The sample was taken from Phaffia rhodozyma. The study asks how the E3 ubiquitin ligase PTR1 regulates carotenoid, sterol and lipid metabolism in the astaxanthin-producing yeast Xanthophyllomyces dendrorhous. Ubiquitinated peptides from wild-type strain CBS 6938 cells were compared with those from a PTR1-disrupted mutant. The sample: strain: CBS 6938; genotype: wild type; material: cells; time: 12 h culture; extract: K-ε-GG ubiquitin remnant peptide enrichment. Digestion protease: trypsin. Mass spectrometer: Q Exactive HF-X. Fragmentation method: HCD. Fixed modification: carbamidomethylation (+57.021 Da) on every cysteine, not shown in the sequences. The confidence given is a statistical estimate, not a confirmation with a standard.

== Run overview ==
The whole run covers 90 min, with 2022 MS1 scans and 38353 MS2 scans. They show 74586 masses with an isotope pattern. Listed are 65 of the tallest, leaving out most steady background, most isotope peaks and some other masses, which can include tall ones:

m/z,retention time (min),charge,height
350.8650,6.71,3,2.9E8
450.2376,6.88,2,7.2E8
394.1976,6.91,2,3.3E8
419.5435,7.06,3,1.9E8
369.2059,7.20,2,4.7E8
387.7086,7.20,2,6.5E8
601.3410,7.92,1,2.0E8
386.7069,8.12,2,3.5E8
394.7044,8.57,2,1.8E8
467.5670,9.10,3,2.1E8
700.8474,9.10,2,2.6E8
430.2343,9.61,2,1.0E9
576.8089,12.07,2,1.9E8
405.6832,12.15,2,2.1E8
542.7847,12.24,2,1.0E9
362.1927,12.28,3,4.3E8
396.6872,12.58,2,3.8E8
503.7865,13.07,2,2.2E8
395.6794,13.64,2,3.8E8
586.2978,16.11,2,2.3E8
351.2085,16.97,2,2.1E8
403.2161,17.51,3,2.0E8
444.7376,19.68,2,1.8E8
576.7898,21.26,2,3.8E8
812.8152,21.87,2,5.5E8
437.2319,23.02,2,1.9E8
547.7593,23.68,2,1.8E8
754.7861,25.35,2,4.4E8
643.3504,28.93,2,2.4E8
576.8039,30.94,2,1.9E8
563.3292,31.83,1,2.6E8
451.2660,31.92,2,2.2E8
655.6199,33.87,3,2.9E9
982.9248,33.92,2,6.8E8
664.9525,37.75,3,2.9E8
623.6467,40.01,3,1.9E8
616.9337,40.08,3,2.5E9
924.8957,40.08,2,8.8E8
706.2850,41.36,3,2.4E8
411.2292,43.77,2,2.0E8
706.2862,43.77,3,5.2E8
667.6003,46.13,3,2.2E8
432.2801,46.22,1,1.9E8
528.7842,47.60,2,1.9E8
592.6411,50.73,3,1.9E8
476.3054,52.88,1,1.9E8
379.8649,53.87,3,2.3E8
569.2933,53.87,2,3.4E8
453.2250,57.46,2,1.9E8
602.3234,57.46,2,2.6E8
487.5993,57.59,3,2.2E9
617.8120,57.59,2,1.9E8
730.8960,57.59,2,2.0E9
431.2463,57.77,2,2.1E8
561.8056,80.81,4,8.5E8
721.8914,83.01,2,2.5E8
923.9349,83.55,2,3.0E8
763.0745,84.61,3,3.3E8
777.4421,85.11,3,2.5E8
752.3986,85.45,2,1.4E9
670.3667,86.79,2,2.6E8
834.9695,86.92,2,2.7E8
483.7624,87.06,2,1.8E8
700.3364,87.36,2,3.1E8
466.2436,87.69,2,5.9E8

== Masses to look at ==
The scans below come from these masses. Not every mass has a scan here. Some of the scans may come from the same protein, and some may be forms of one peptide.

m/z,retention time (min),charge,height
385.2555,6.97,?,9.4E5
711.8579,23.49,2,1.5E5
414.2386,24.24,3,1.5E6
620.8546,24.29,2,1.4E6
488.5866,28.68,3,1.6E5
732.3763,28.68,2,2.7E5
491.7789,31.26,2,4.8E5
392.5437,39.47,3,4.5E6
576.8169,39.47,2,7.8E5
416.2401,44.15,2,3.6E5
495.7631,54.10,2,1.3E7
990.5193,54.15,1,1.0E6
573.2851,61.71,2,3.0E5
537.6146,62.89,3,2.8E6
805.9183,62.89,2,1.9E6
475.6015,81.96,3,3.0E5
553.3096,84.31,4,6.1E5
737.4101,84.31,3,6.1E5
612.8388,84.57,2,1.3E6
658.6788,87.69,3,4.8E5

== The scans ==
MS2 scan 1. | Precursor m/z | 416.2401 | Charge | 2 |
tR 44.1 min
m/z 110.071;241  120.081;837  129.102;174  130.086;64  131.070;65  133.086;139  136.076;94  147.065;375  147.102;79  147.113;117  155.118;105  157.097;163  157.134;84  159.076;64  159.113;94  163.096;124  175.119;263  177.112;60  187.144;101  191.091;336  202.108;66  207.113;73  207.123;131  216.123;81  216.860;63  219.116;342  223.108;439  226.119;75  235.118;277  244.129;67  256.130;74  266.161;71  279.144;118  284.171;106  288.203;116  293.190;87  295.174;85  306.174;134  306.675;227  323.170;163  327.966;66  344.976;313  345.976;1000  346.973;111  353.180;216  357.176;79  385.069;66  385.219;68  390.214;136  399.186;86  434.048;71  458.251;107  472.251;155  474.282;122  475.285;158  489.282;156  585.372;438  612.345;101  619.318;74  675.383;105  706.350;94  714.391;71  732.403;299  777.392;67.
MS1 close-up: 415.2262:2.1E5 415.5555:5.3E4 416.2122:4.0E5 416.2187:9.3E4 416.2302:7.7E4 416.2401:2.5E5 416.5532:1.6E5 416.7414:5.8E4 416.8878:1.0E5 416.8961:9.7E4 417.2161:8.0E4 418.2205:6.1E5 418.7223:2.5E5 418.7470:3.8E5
What it could be:
#1 VGSVVGWK [0.99]
Source protein: Molecular chaperones GRP170/SIL1, HSP70 superfamily (A0A0F7SXJ8, Phaffia rhodozyma)
Assignments: 129.102 is a(2), 130.086 is y(1)-NH3, 147.113 is y(1), 157.097 is b(2), 226.119 is b(3)-H2O, 244.129 is b(3), 390.214 is y(3), 472.251 is y(4)-NH3, 489.282 is y(4), 675.383 is y(6), 714.391 is y(7)-H2O, 732.403 is y(7)

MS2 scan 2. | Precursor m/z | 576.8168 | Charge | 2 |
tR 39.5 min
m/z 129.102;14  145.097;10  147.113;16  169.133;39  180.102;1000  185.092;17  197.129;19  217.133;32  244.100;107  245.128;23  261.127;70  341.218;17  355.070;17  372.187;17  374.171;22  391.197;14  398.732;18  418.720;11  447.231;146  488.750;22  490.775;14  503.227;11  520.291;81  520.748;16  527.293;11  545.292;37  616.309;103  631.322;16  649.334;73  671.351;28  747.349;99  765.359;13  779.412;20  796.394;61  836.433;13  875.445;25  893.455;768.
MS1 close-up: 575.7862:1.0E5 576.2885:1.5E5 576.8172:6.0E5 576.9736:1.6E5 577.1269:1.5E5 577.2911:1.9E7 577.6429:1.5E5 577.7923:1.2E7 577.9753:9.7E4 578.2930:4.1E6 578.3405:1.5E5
What it could be:
#1 TAPSPSSLAPPK [0.90]
Source protein: Uncharacterized protein (A0A0F7SLB8, Phaffia rhodozyma)
Assignments: 129.102 is y(1)-H2O, 145.097 is a(2), 147.113 is y(1), 341.218 is y(3), 398.732 is y(8)(2+), 490.775 is y(10)(2+)

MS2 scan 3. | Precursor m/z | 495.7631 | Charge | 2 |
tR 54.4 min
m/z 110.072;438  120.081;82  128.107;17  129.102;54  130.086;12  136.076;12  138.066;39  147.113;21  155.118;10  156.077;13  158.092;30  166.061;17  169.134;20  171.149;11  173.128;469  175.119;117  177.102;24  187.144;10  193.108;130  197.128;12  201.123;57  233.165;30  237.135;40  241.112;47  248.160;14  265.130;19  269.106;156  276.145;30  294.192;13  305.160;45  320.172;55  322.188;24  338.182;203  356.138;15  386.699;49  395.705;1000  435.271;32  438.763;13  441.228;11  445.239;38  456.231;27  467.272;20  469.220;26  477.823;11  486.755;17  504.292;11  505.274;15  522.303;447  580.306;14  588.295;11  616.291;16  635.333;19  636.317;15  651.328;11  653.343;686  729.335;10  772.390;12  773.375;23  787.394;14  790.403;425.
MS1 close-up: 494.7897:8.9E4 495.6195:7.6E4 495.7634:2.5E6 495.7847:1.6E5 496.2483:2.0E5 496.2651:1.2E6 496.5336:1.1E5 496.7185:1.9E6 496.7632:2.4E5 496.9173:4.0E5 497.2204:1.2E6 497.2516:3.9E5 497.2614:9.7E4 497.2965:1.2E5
What it could be:
#1 TVHMSLFR [0.99]
Source protein: Molecular chaperones GRP170/SIL1, HSP70 superfamily (A0A0F7SXJ8, Phaffia rhodozyma)
Assignments: 110.072 is imm(H), 120.081 is imm(F), 158.092 is y(1)-NH3, 173.128 is a(2), 175.119 is y(1), 201.123 is b(2), 237.135 is int VH, 241.112 is int HM-CO, 269.106 is int HM, 305.160 is y(2)-NH3, 320.172 is b(3)-H2O, 322.188 is y(2), 338.182 is b(3), 356.138 is int HMS, 386.699 is y(6)-H2O(2+), 395.705 is y(6)(2+), 435.271 is y(3), 441.228 is a(4), 445.239 is y(7)(2+), 469.220 is b(4), 486.755 is precursor-H2O(2+), 504.292 is y(4)-H2O, 505.274 is y(4)-NH3, 522.303 is y(4), 635.333 is y(5)-H2O, 636.317 is y(5)-NH3, 651.328 is b(6)-H2O, 653.343 is y(5), 772.390 is y(6)-H2O, 773.375 is y(6)-NH3, 790.403 is y(6)

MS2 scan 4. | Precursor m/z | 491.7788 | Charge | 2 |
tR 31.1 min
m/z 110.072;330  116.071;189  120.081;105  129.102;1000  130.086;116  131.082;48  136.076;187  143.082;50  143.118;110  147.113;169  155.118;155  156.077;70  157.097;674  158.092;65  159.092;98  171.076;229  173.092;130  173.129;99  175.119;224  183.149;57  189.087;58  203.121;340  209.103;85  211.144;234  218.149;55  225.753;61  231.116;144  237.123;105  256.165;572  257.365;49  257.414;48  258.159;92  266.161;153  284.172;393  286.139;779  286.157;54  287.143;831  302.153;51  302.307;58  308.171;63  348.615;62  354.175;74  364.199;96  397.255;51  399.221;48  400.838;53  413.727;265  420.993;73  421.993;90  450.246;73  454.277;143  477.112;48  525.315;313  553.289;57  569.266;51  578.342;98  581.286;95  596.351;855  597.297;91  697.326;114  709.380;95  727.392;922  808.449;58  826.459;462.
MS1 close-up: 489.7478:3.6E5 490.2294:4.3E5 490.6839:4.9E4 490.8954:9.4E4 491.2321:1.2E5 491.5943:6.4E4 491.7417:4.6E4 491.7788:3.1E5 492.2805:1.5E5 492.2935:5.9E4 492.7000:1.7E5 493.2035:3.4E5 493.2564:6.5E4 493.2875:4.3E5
What it could be:
#1 GVVMAAGLHK [0.99]
Source protein: alanine--glyoxylate transaminase (A0A0F7SGW7, Phaffia rhodozyma)
Assignments: 110.072 is imm(H), 129.102 is a(2), 130.086 is y(1)-NH3, 143.082 is int AA, 147.113 is y(1), 157.097 is b(2), 203.121 is int VM-CO, 231.116 is int VM, 256.165 is b(3), 266.161 is y(2)-H2O, 284.172 is y(2), 302.153 is int VMA, 308.171 is int GLH, 364.199 is y(7)(2+), 397.255 is y(3), 454.277 is y(4), 525.315 is y(5), 596.351 is y(6), 727.392 is y(7), 826.459 is y(8)

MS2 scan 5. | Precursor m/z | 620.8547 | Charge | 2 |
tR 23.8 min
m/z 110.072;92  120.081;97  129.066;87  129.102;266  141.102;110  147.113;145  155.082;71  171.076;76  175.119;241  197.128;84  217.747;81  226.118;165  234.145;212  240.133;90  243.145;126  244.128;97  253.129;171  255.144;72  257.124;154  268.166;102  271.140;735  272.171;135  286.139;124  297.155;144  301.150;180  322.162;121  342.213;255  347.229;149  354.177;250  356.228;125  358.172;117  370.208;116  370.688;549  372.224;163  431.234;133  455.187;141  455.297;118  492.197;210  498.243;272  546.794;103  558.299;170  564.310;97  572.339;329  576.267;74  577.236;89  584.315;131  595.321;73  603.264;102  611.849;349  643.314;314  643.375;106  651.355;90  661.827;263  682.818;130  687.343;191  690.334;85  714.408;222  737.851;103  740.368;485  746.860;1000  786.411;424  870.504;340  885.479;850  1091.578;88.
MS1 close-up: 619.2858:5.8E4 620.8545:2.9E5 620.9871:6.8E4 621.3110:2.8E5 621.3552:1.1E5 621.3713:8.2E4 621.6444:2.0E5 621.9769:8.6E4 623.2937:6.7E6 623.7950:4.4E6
What it could be:
#1 LK(gg)VVENTAPR [0.99]
Source protein: Uncharacterized protein (A0A0F7SLB8, Phaffia rhodozyma)
Assignments: 175.119 is y(1), 255.144 is y(2)-NH3, 271.140 is y(5)-NH3(2+), 272.171 is y(2), 356.228 is b(2), 455.297 is b(3), 558.299 is y(5), 564.310 is y(9)(2+), 611.849 is precursor-H2O(2+), 687.343 is y(6), 786.411 is y(7), 885.479 is y(8)

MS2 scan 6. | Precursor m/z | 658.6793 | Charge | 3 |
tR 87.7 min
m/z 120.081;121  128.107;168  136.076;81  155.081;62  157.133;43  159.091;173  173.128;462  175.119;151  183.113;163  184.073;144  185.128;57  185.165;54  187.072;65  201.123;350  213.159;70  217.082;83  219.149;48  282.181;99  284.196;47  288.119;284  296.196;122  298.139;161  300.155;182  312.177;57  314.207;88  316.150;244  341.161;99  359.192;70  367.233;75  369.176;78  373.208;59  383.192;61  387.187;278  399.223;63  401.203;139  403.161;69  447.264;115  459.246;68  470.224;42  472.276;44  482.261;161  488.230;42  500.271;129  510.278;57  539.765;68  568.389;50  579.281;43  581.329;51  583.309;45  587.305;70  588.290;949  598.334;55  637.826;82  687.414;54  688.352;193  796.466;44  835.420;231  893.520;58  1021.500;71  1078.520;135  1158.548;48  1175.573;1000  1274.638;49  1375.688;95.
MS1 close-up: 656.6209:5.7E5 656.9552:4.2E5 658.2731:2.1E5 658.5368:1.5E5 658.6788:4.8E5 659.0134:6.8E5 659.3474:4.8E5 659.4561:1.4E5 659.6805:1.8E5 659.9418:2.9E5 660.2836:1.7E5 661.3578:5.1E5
What it could be:
#1 VTDAIVTVPGWFTQFHR [0.99]
Source protein: Molecular chaperones GRP170/SIL1, HSP70 superfamily (A0A0F7SXJ8, Phaffia rhodozyma)
Assignments: 120.081 is imm(F), 155.081 is int PG, 157.133 is int AI-CO, 159.091 is imm(W), 173.128 is a(2), 175.119 is y(1), 183.113 is b(2)-H2O, 185.128 is int AI, 185.165 is int IV-CO, 187.072 is int DA, 201.123 is b(2), 213.159 is int IV, 217.082 is int TD, 284.196 is int AIV, 288.119 is int TDA, 296.196 is int IVT-H2O, 298.139 is b(3)-H2O, 300.155 is int DAI, 312.177 is y(2), 314.207 is int IVT, 316.150 is b(3), 341.161 is int PGW, 359.192 is a(4), 369.176 is b(4)-H2O, 387.187 is b(4), 399.223 is int DAIV, 401.203 is int TDAI, 459.246 is y(3), 472.276 is a(5), 482.261 is b(5)-H2O, 488.230 is int PGWF, 500.271 is b(5), 539.765 is y(8)(2+), 579.281 is y(9)-H2O(2+), 581.329 is b(6)-H2O, 587.305 is y(4), 588.290 is y(9)(2+), 637.826 is y(10)(2+), 688.352 is y(5), 835.420 is y(6), 1021.500 is y(7), 1078.520 is y(8), 1158.548 is y(9)-NH3, 1175.573 is y(9), 1274.638 is y(10), 1375.688 is y(11)

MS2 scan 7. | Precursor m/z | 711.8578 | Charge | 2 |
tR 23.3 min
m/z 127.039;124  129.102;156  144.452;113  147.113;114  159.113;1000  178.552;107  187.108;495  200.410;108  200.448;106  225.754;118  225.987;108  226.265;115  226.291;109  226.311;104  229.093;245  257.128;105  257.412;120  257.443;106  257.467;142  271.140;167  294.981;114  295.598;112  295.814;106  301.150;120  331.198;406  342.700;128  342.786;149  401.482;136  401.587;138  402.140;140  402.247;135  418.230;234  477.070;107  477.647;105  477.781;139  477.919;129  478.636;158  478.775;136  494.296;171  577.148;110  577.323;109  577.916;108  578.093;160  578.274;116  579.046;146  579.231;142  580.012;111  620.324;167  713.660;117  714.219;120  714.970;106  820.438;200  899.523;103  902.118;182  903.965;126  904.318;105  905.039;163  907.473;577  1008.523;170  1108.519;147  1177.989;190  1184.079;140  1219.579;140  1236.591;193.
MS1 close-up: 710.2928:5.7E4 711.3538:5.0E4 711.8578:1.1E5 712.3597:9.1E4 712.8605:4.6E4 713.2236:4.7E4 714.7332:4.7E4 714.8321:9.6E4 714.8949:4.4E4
What it could be:
#1 SVNNTSSLTTSPSK [0.99]
Source protein: Uncharacterized protein (A0A0F7SLB8, Phaffia rhodozyma)
Assignments: 129.102 is y(1)-H2O, 147.113 is y(1), 159.113 is a(2), 187.108 is b(2), 301.150 is b(3), 331.198 is y(3), 418.230 is y(4), 620.324 is y(6), 820.438 is y(8), 907.473 is y(9), 1008.523 is y(10), 1219.579 is y(12)-NH3

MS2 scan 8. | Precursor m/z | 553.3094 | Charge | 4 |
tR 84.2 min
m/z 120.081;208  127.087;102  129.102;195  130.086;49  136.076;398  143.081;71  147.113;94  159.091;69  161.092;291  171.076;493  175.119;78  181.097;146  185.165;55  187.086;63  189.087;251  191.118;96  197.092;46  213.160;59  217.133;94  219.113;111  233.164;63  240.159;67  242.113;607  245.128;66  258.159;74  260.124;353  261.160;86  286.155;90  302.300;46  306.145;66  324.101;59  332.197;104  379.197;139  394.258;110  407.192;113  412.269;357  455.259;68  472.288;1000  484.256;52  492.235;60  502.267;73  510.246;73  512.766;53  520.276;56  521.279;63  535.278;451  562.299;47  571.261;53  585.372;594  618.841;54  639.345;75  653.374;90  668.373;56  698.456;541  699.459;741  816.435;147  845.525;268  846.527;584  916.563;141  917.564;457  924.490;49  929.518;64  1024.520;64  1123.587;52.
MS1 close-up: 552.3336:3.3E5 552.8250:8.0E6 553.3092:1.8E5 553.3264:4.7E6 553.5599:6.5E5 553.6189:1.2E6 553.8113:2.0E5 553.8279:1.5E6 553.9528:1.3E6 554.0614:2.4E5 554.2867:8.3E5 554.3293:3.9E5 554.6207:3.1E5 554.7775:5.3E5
What it could be:
#1 VWIKPNGELPFLYGNHVVK [0.90]
Source protein: 60S ribosome subunit biogenesis protein NIP7 (A0A0F7SPP1, Phaffia rhodozyma)
Assignments: 120.081 is imm(F), 129.102 is y(1)-H2O, 130.086 is y(1)-NH3, 136.076 is imm(Y), 147.113 is y(1), 159.091 is imm(W), 258.159 is a(2), 286.155 is b(2), 653.374 is y(6), 816.435 is y(7), 924.490 is b(8), 929.518 is y(8)

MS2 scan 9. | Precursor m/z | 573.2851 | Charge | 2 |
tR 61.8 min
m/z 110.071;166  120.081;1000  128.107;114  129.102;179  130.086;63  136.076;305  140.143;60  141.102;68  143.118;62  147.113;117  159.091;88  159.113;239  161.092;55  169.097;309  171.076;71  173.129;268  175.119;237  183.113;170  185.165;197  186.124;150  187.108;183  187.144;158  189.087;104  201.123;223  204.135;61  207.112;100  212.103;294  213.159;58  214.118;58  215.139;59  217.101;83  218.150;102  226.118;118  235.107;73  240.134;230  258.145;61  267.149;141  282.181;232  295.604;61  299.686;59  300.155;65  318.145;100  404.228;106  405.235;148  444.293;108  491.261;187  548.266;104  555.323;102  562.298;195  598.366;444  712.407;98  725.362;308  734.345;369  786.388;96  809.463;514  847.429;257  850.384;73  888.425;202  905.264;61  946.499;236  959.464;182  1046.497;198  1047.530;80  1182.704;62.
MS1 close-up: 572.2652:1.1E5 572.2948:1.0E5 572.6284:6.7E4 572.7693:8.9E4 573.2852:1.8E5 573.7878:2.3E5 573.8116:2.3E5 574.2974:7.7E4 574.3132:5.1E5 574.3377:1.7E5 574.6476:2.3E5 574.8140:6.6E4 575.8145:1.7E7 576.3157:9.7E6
What it could be:
#1 VSAYYASWAK [0.99]
Source protein: alanine--glyoxylate transaminase (A0A0F7SGW7, Phaffia rhodozyma)
Assignments: 129.102 is y(1)-H2O, 130.086 is y(1)-NH3, 136.076 is imm(Y), 147.113 is y(1), 159.091 is imm(W), 159.113 is a(2), 169.097 is b(2)-H2O, 187.108 is b(2), 201.123 is y(2)-NH3, 218.150 is y(2), 240.134 is b(3)-H2O, 258.145 is b(3), 404.228 is y(3), 491.261 is y(4), 562.298 is y(5), 725.362 is y(6), 888.425 is y(7), 959.464 is y(8), 1046.497 is y(9)
Probably co-isolated: VTVLWNTEGK, 2+, precursor 573.81. Ions: 204.135 is y(2), 548.266 is y(5), 734.345 is y(6), 847.429 is y(7), 946.499 is y(8)

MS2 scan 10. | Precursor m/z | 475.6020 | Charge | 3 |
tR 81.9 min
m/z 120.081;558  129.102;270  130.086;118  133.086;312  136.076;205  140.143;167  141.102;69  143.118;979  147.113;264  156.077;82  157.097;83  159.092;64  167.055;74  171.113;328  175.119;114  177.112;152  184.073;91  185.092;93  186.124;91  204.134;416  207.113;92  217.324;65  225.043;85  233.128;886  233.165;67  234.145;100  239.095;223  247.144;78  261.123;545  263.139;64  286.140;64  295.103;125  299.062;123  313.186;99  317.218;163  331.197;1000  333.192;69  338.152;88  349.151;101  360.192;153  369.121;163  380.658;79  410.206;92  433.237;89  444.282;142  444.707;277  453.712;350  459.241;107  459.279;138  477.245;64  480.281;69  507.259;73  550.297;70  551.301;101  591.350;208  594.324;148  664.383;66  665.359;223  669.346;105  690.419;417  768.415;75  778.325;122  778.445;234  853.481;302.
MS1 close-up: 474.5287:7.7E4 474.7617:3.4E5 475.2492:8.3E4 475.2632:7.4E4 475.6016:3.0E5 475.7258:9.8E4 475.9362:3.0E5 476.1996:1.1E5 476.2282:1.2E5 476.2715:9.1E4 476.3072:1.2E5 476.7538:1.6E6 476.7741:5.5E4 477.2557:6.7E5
What it could be:
#1 AVFSK(gg)LANYIGK [0.99]
Source protein: 60S ribosome subunit biogenesis protein NIP7 (A0A0F7SPP1, Phaffia rhodozyma)
Assignments: 120.081 is imm(F), 129.102 is y(1)-H2O, 130.086 is y(1)-NH3, 136.076 is imm(Y), 143.118 is a(2), 147.113 is y(1), 171.113 is b(2), 186.124 is y(2)-H2O, 204.134 is y(2), 317.218 is y(3), 349.151 is int ANY, 477.245 is int FSK(gg), 480.281 is y(4), 594.324 is y(5), 665.359 is y(6), 778.445 is y(7)

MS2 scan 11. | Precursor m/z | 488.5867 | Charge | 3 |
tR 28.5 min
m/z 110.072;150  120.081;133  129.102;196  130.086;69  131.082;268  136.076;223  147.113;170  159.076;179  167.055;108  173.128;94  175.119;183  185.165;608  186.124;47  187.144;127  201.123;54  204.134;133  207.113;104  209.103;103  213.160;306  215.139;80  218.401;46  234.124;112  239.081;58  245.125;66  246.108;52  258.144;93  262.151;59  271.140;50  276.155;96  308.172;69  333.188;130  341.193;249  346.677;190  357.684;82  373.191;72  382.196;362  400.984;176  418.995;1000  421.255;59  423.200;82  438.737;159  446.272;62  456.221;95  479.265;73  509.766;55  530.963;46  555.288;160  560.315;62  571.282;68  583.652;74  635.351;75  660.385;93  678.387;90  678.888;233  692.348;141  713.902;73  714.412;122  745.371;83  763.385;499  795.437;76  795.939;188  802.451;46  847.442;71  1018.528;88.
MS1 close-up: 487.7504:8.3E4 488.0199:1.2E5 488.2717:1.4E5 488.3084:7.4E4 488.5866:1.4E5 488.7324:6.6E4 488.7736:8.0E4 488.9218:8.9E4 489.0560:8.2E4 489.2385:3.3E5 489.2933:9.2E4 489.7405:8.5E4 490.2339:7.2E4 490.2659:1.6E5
What it could be:
#1 SASSITDK(gg)NLASR [0.90]
Source protein: Uncharacterized protein (A0A0F7SLB8, Phaffia rhodozyma)
Assignments: 131.082 is a(2), 159.076 is b(2), 175.119 is y(1), 245.125 is y(2)-NH3, 246.108 is b(3), 262.151 is y(2), 333.188 is y(3), 446.272 is y(4), 509.766 is y(8)(2+), 560.315 is y(5), 802.451 is y(6), 1018.528 is y(8)

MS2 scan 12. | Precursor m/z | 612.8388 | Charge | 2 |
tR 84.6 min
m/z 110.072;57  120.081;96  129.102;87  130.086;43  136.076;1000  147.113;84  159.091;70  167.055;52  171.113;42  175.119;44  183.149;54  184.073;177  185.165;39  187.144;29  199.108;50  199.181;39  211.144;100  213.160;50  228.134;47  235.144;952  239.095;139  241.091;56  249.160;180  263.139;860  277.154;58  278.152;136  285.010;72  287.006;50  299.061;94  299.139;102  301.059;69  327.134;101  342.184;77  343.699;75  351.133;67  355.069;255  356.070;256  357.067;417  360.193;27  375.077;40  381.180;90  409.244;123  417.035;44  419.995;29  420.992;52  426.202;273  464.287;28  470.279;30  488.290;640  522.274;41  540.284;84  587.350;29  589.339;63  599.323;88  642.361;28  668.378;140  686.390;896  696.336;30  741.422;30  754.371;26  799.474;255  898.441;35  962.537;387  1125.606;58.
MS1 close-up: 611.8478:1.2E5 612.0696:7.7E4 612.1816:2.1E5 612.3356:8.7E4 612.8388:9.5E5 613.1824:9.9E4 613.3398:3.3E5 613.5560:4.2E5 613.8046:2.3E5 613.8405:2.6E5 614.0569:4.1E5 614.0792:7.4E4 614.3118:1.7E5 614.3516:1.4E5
What it could be:
#1 VYYLPTPLMK [0.99]
Source protein: 60S ribosome subunit biogenesis protein NIP7 (A0A0F7SPP1, Phaffia rhodozyma)
Assignments: 129.102 is y(1)-H2O, 130.086 is y(1)-NH3, 136.076 is imm(Y), 147.113 is y(1), 171.113 is int PT-CO, 183.149 is int LP-CO, 199.108 is int PT, 211.144 is int LP, 235.144 is a(2), 249.160 is int YL-CO, 263.139 is b(2), 277.154 is int YL, 278.152 is y(2), 299.139 is int YY-CO, 327.134 is int YY, 342.184 is int PLM, 343.699 is y(6)(2+), 409.244 is int LPTP, 426.202 is b(3), 470.279 is y(4)-H2O, 488.290 is y(4), 540.284 is int PTPLM, 589.339 is y(5), 668.378 is y(6)-H2O, 686.390 is y(6), 799.474 is y(7), 962.537 is y(8), 1125.606 is y(9)

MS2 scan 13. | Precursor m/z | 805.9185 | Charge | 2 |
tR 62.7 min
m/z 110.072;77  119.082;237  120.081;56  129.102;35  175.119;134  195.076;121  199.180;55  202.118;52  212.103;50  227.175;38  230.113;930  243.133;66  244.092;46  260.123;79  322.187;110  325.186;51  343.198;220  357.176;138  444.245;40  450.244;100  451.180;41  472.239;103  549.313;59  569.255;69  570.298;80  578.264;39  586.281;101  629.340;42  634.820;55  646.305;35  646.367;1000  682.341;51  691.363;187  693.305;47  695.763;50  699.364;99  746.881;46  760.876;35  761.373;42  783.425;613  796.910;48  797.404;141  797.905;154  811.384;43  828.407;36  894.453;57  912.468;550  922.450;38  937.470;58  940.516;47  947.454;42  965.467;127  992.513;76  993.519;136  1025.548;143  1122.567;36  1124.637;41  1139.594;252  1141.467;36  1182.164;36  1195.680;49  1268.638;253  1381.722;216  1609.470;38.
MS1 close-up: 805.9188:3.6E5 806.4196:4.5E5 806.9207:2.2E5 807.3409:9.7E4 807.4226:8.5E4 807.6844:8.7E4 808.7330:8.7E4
What it could be:
#1 TQLENIEHPVQFR [0.99]
Source protein: Molecular chaperones GRP170/SIL1, HSP70 superfamily (A0A0F7SXJ8, Phaffia rhodozyma)
Assignments: 110.072 is imm(H), 120.081 is imm(F), 175.119 is y(1), 202.118 is a(2), 212.103 is b(2)-H2O, 230.113 is b(2), 243.133 is int LE, 244.092 is int EN, 322.187 is y(2), 325.186 is b(3)-H2O, 343.198 is b(3), 357.176 is int LEN, 444.245 is a(4), 450.244 is y(3), 472.239 is b(4), 549.313 is y(4), 569.255 is b(5)-NH3, 570.298 is y(9)(2+), 586.281 is b(5), 629.340 is y(5)-NH3, 634.820 is y(10)(2+), 646.367 is y(5), 682.341 is b(6)-NH3, 691.363 is y(11)(2+), 699.364 is b(6), 746.881 is y(12)-NH3(2+), 783.425 is y(6), 796.910 is precursor-H2O(2+), 797.404 is precursor-NH3(2+), 797.905 is precursor-NH3(2+) iso1, 811.384 is b(7)-NH3, 828.407 is b(7), 894.453 is y(7)-H2O, 912.468 is y(7), 937.470 is a(8), 947.454 is b(8)-H2O, 965.467 is b(8), 1025.548 is y(8), 1122.567 is y(9)-NH3, 1139.594 is y(9), 1268.638 is y(10), 1381.722 is y(11)

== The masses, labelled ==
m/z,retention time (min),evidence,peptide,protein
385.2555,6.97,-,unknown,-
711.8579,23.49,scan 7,SVNNTSSLTTSPSK,Uncharacterized protein (A0A0F7SLB8)
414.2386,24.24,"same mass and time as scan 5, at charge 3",LK(gg)VVENTAPR,Uncharacterized protein (A0A0F7SLB8)
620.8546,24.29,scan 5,LK(gg)VVENTAPR,Uncharacterized protein (A0A0F7SLB8)
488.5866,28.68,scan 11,SASSITDK(gg)NLASR,Uncharacterized protein (A0A0F7SLB8)
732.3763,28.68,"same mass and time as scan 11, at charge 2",SASSITDK(gg)NLASR,Uncharacterized protein (A0A0F7SLB8)
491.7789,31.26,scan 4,GVVMAAGLHK,alanine--glyoxylate transaminase (A0A0F7SGW7)
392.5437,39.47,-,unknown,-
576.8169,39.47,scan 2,TAPSPSSLAPPK,Uncharacterized protein (A0A0F7SLB8)
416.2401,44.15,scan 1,VGSVVGWK,"Molecular chaperones GRP170/SIL1, HSP70 superfamily (A0A0F7SXJ8)"
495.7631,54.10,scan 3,TVHMSLFR,"Molecular chaperones GRP170/SIL1, HSP70 superfamily (A0A0F7SXJ8)"
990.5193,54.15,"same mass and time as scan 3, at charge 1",TVHMSLFR,"Molecular chaperones GRP170/SIL1, HSP70 superfamily (A0A0F7SXJ8)"
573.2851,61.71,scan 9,VSAYYASWAK,alanine--glyoxylate transaminase (A0A0F7SGW7)
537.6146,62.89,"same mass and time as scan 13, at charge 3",TQLENIEHPVQFR,"Molecular chaperones GRP170/SIL1, HSP70 superfamily (A0A0F7SXJ8)"
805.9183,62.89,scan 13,TQLENIEHPVQFR,"Molecular chaperones GRP170/SIL1, HSP70 superfamily (A0A0F7SXJ8)"
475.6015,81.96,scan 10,AVFSK(gg)LANYIGK,60S ribosome subunit biogenesis protein NIP7 (A0A0F7SPP1)
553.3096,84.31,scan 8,VWIKPNGELPFLYGNHVVK,60S ribosome subunit biogenesis protein NIP7 (A0A0F7SPP1)
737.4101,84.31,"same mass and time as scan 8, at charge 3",VWIKPNGELPFLYGNHVVK,60S ribosome subunit biogenesis protein NIP7 (A0A0F7SPP1)
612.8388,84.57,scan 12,VYYLPTPLMK,60S ribosome subunit biogenesis protein NIP7 (A0A0F7SPP1)
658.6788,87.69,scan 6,VTDAIVTVPGWFTQFHR,"Molecular chaperones GRP170/SIL1, HSP70 superfamily (A0A0F7SXJ8)"

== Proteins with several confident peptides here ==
- Scans 1, 3, 6 and 13: 4 peptides of Molecular chaperones GRP170/SIL1, HSP70 superfamily (A0A0F7SXJ8, Phaffia rhodozyma). These scans cover residues 57-64, 154-170, 460-467 and 712-724 of its 888 residues.
- Scans 2, 5, 7 and 11: 4 peptides of Uncharacterized protein (A0A0F7SLB8, Phaffia rhodozyma). These scans cover residues 317-326, 358-370 and 736-761 of its 1072 residues.
- Scans 4 and 9: 2 peptides of alanine--glyoxylate transaminase (A0A0F7SGW7, Phaffia rhodozyma). These scans cover residues 228-237 and 337-346 of its 403 residues.
- Scans 8, 10 and 12: 3 peptides of 60S ribosome subunit biogenesis protein NIP7 (A0A0F7SPP1, Phaffia rhodozyma). These scans cover residues 11-22, 45-54 and 98-116 of its 181 residues.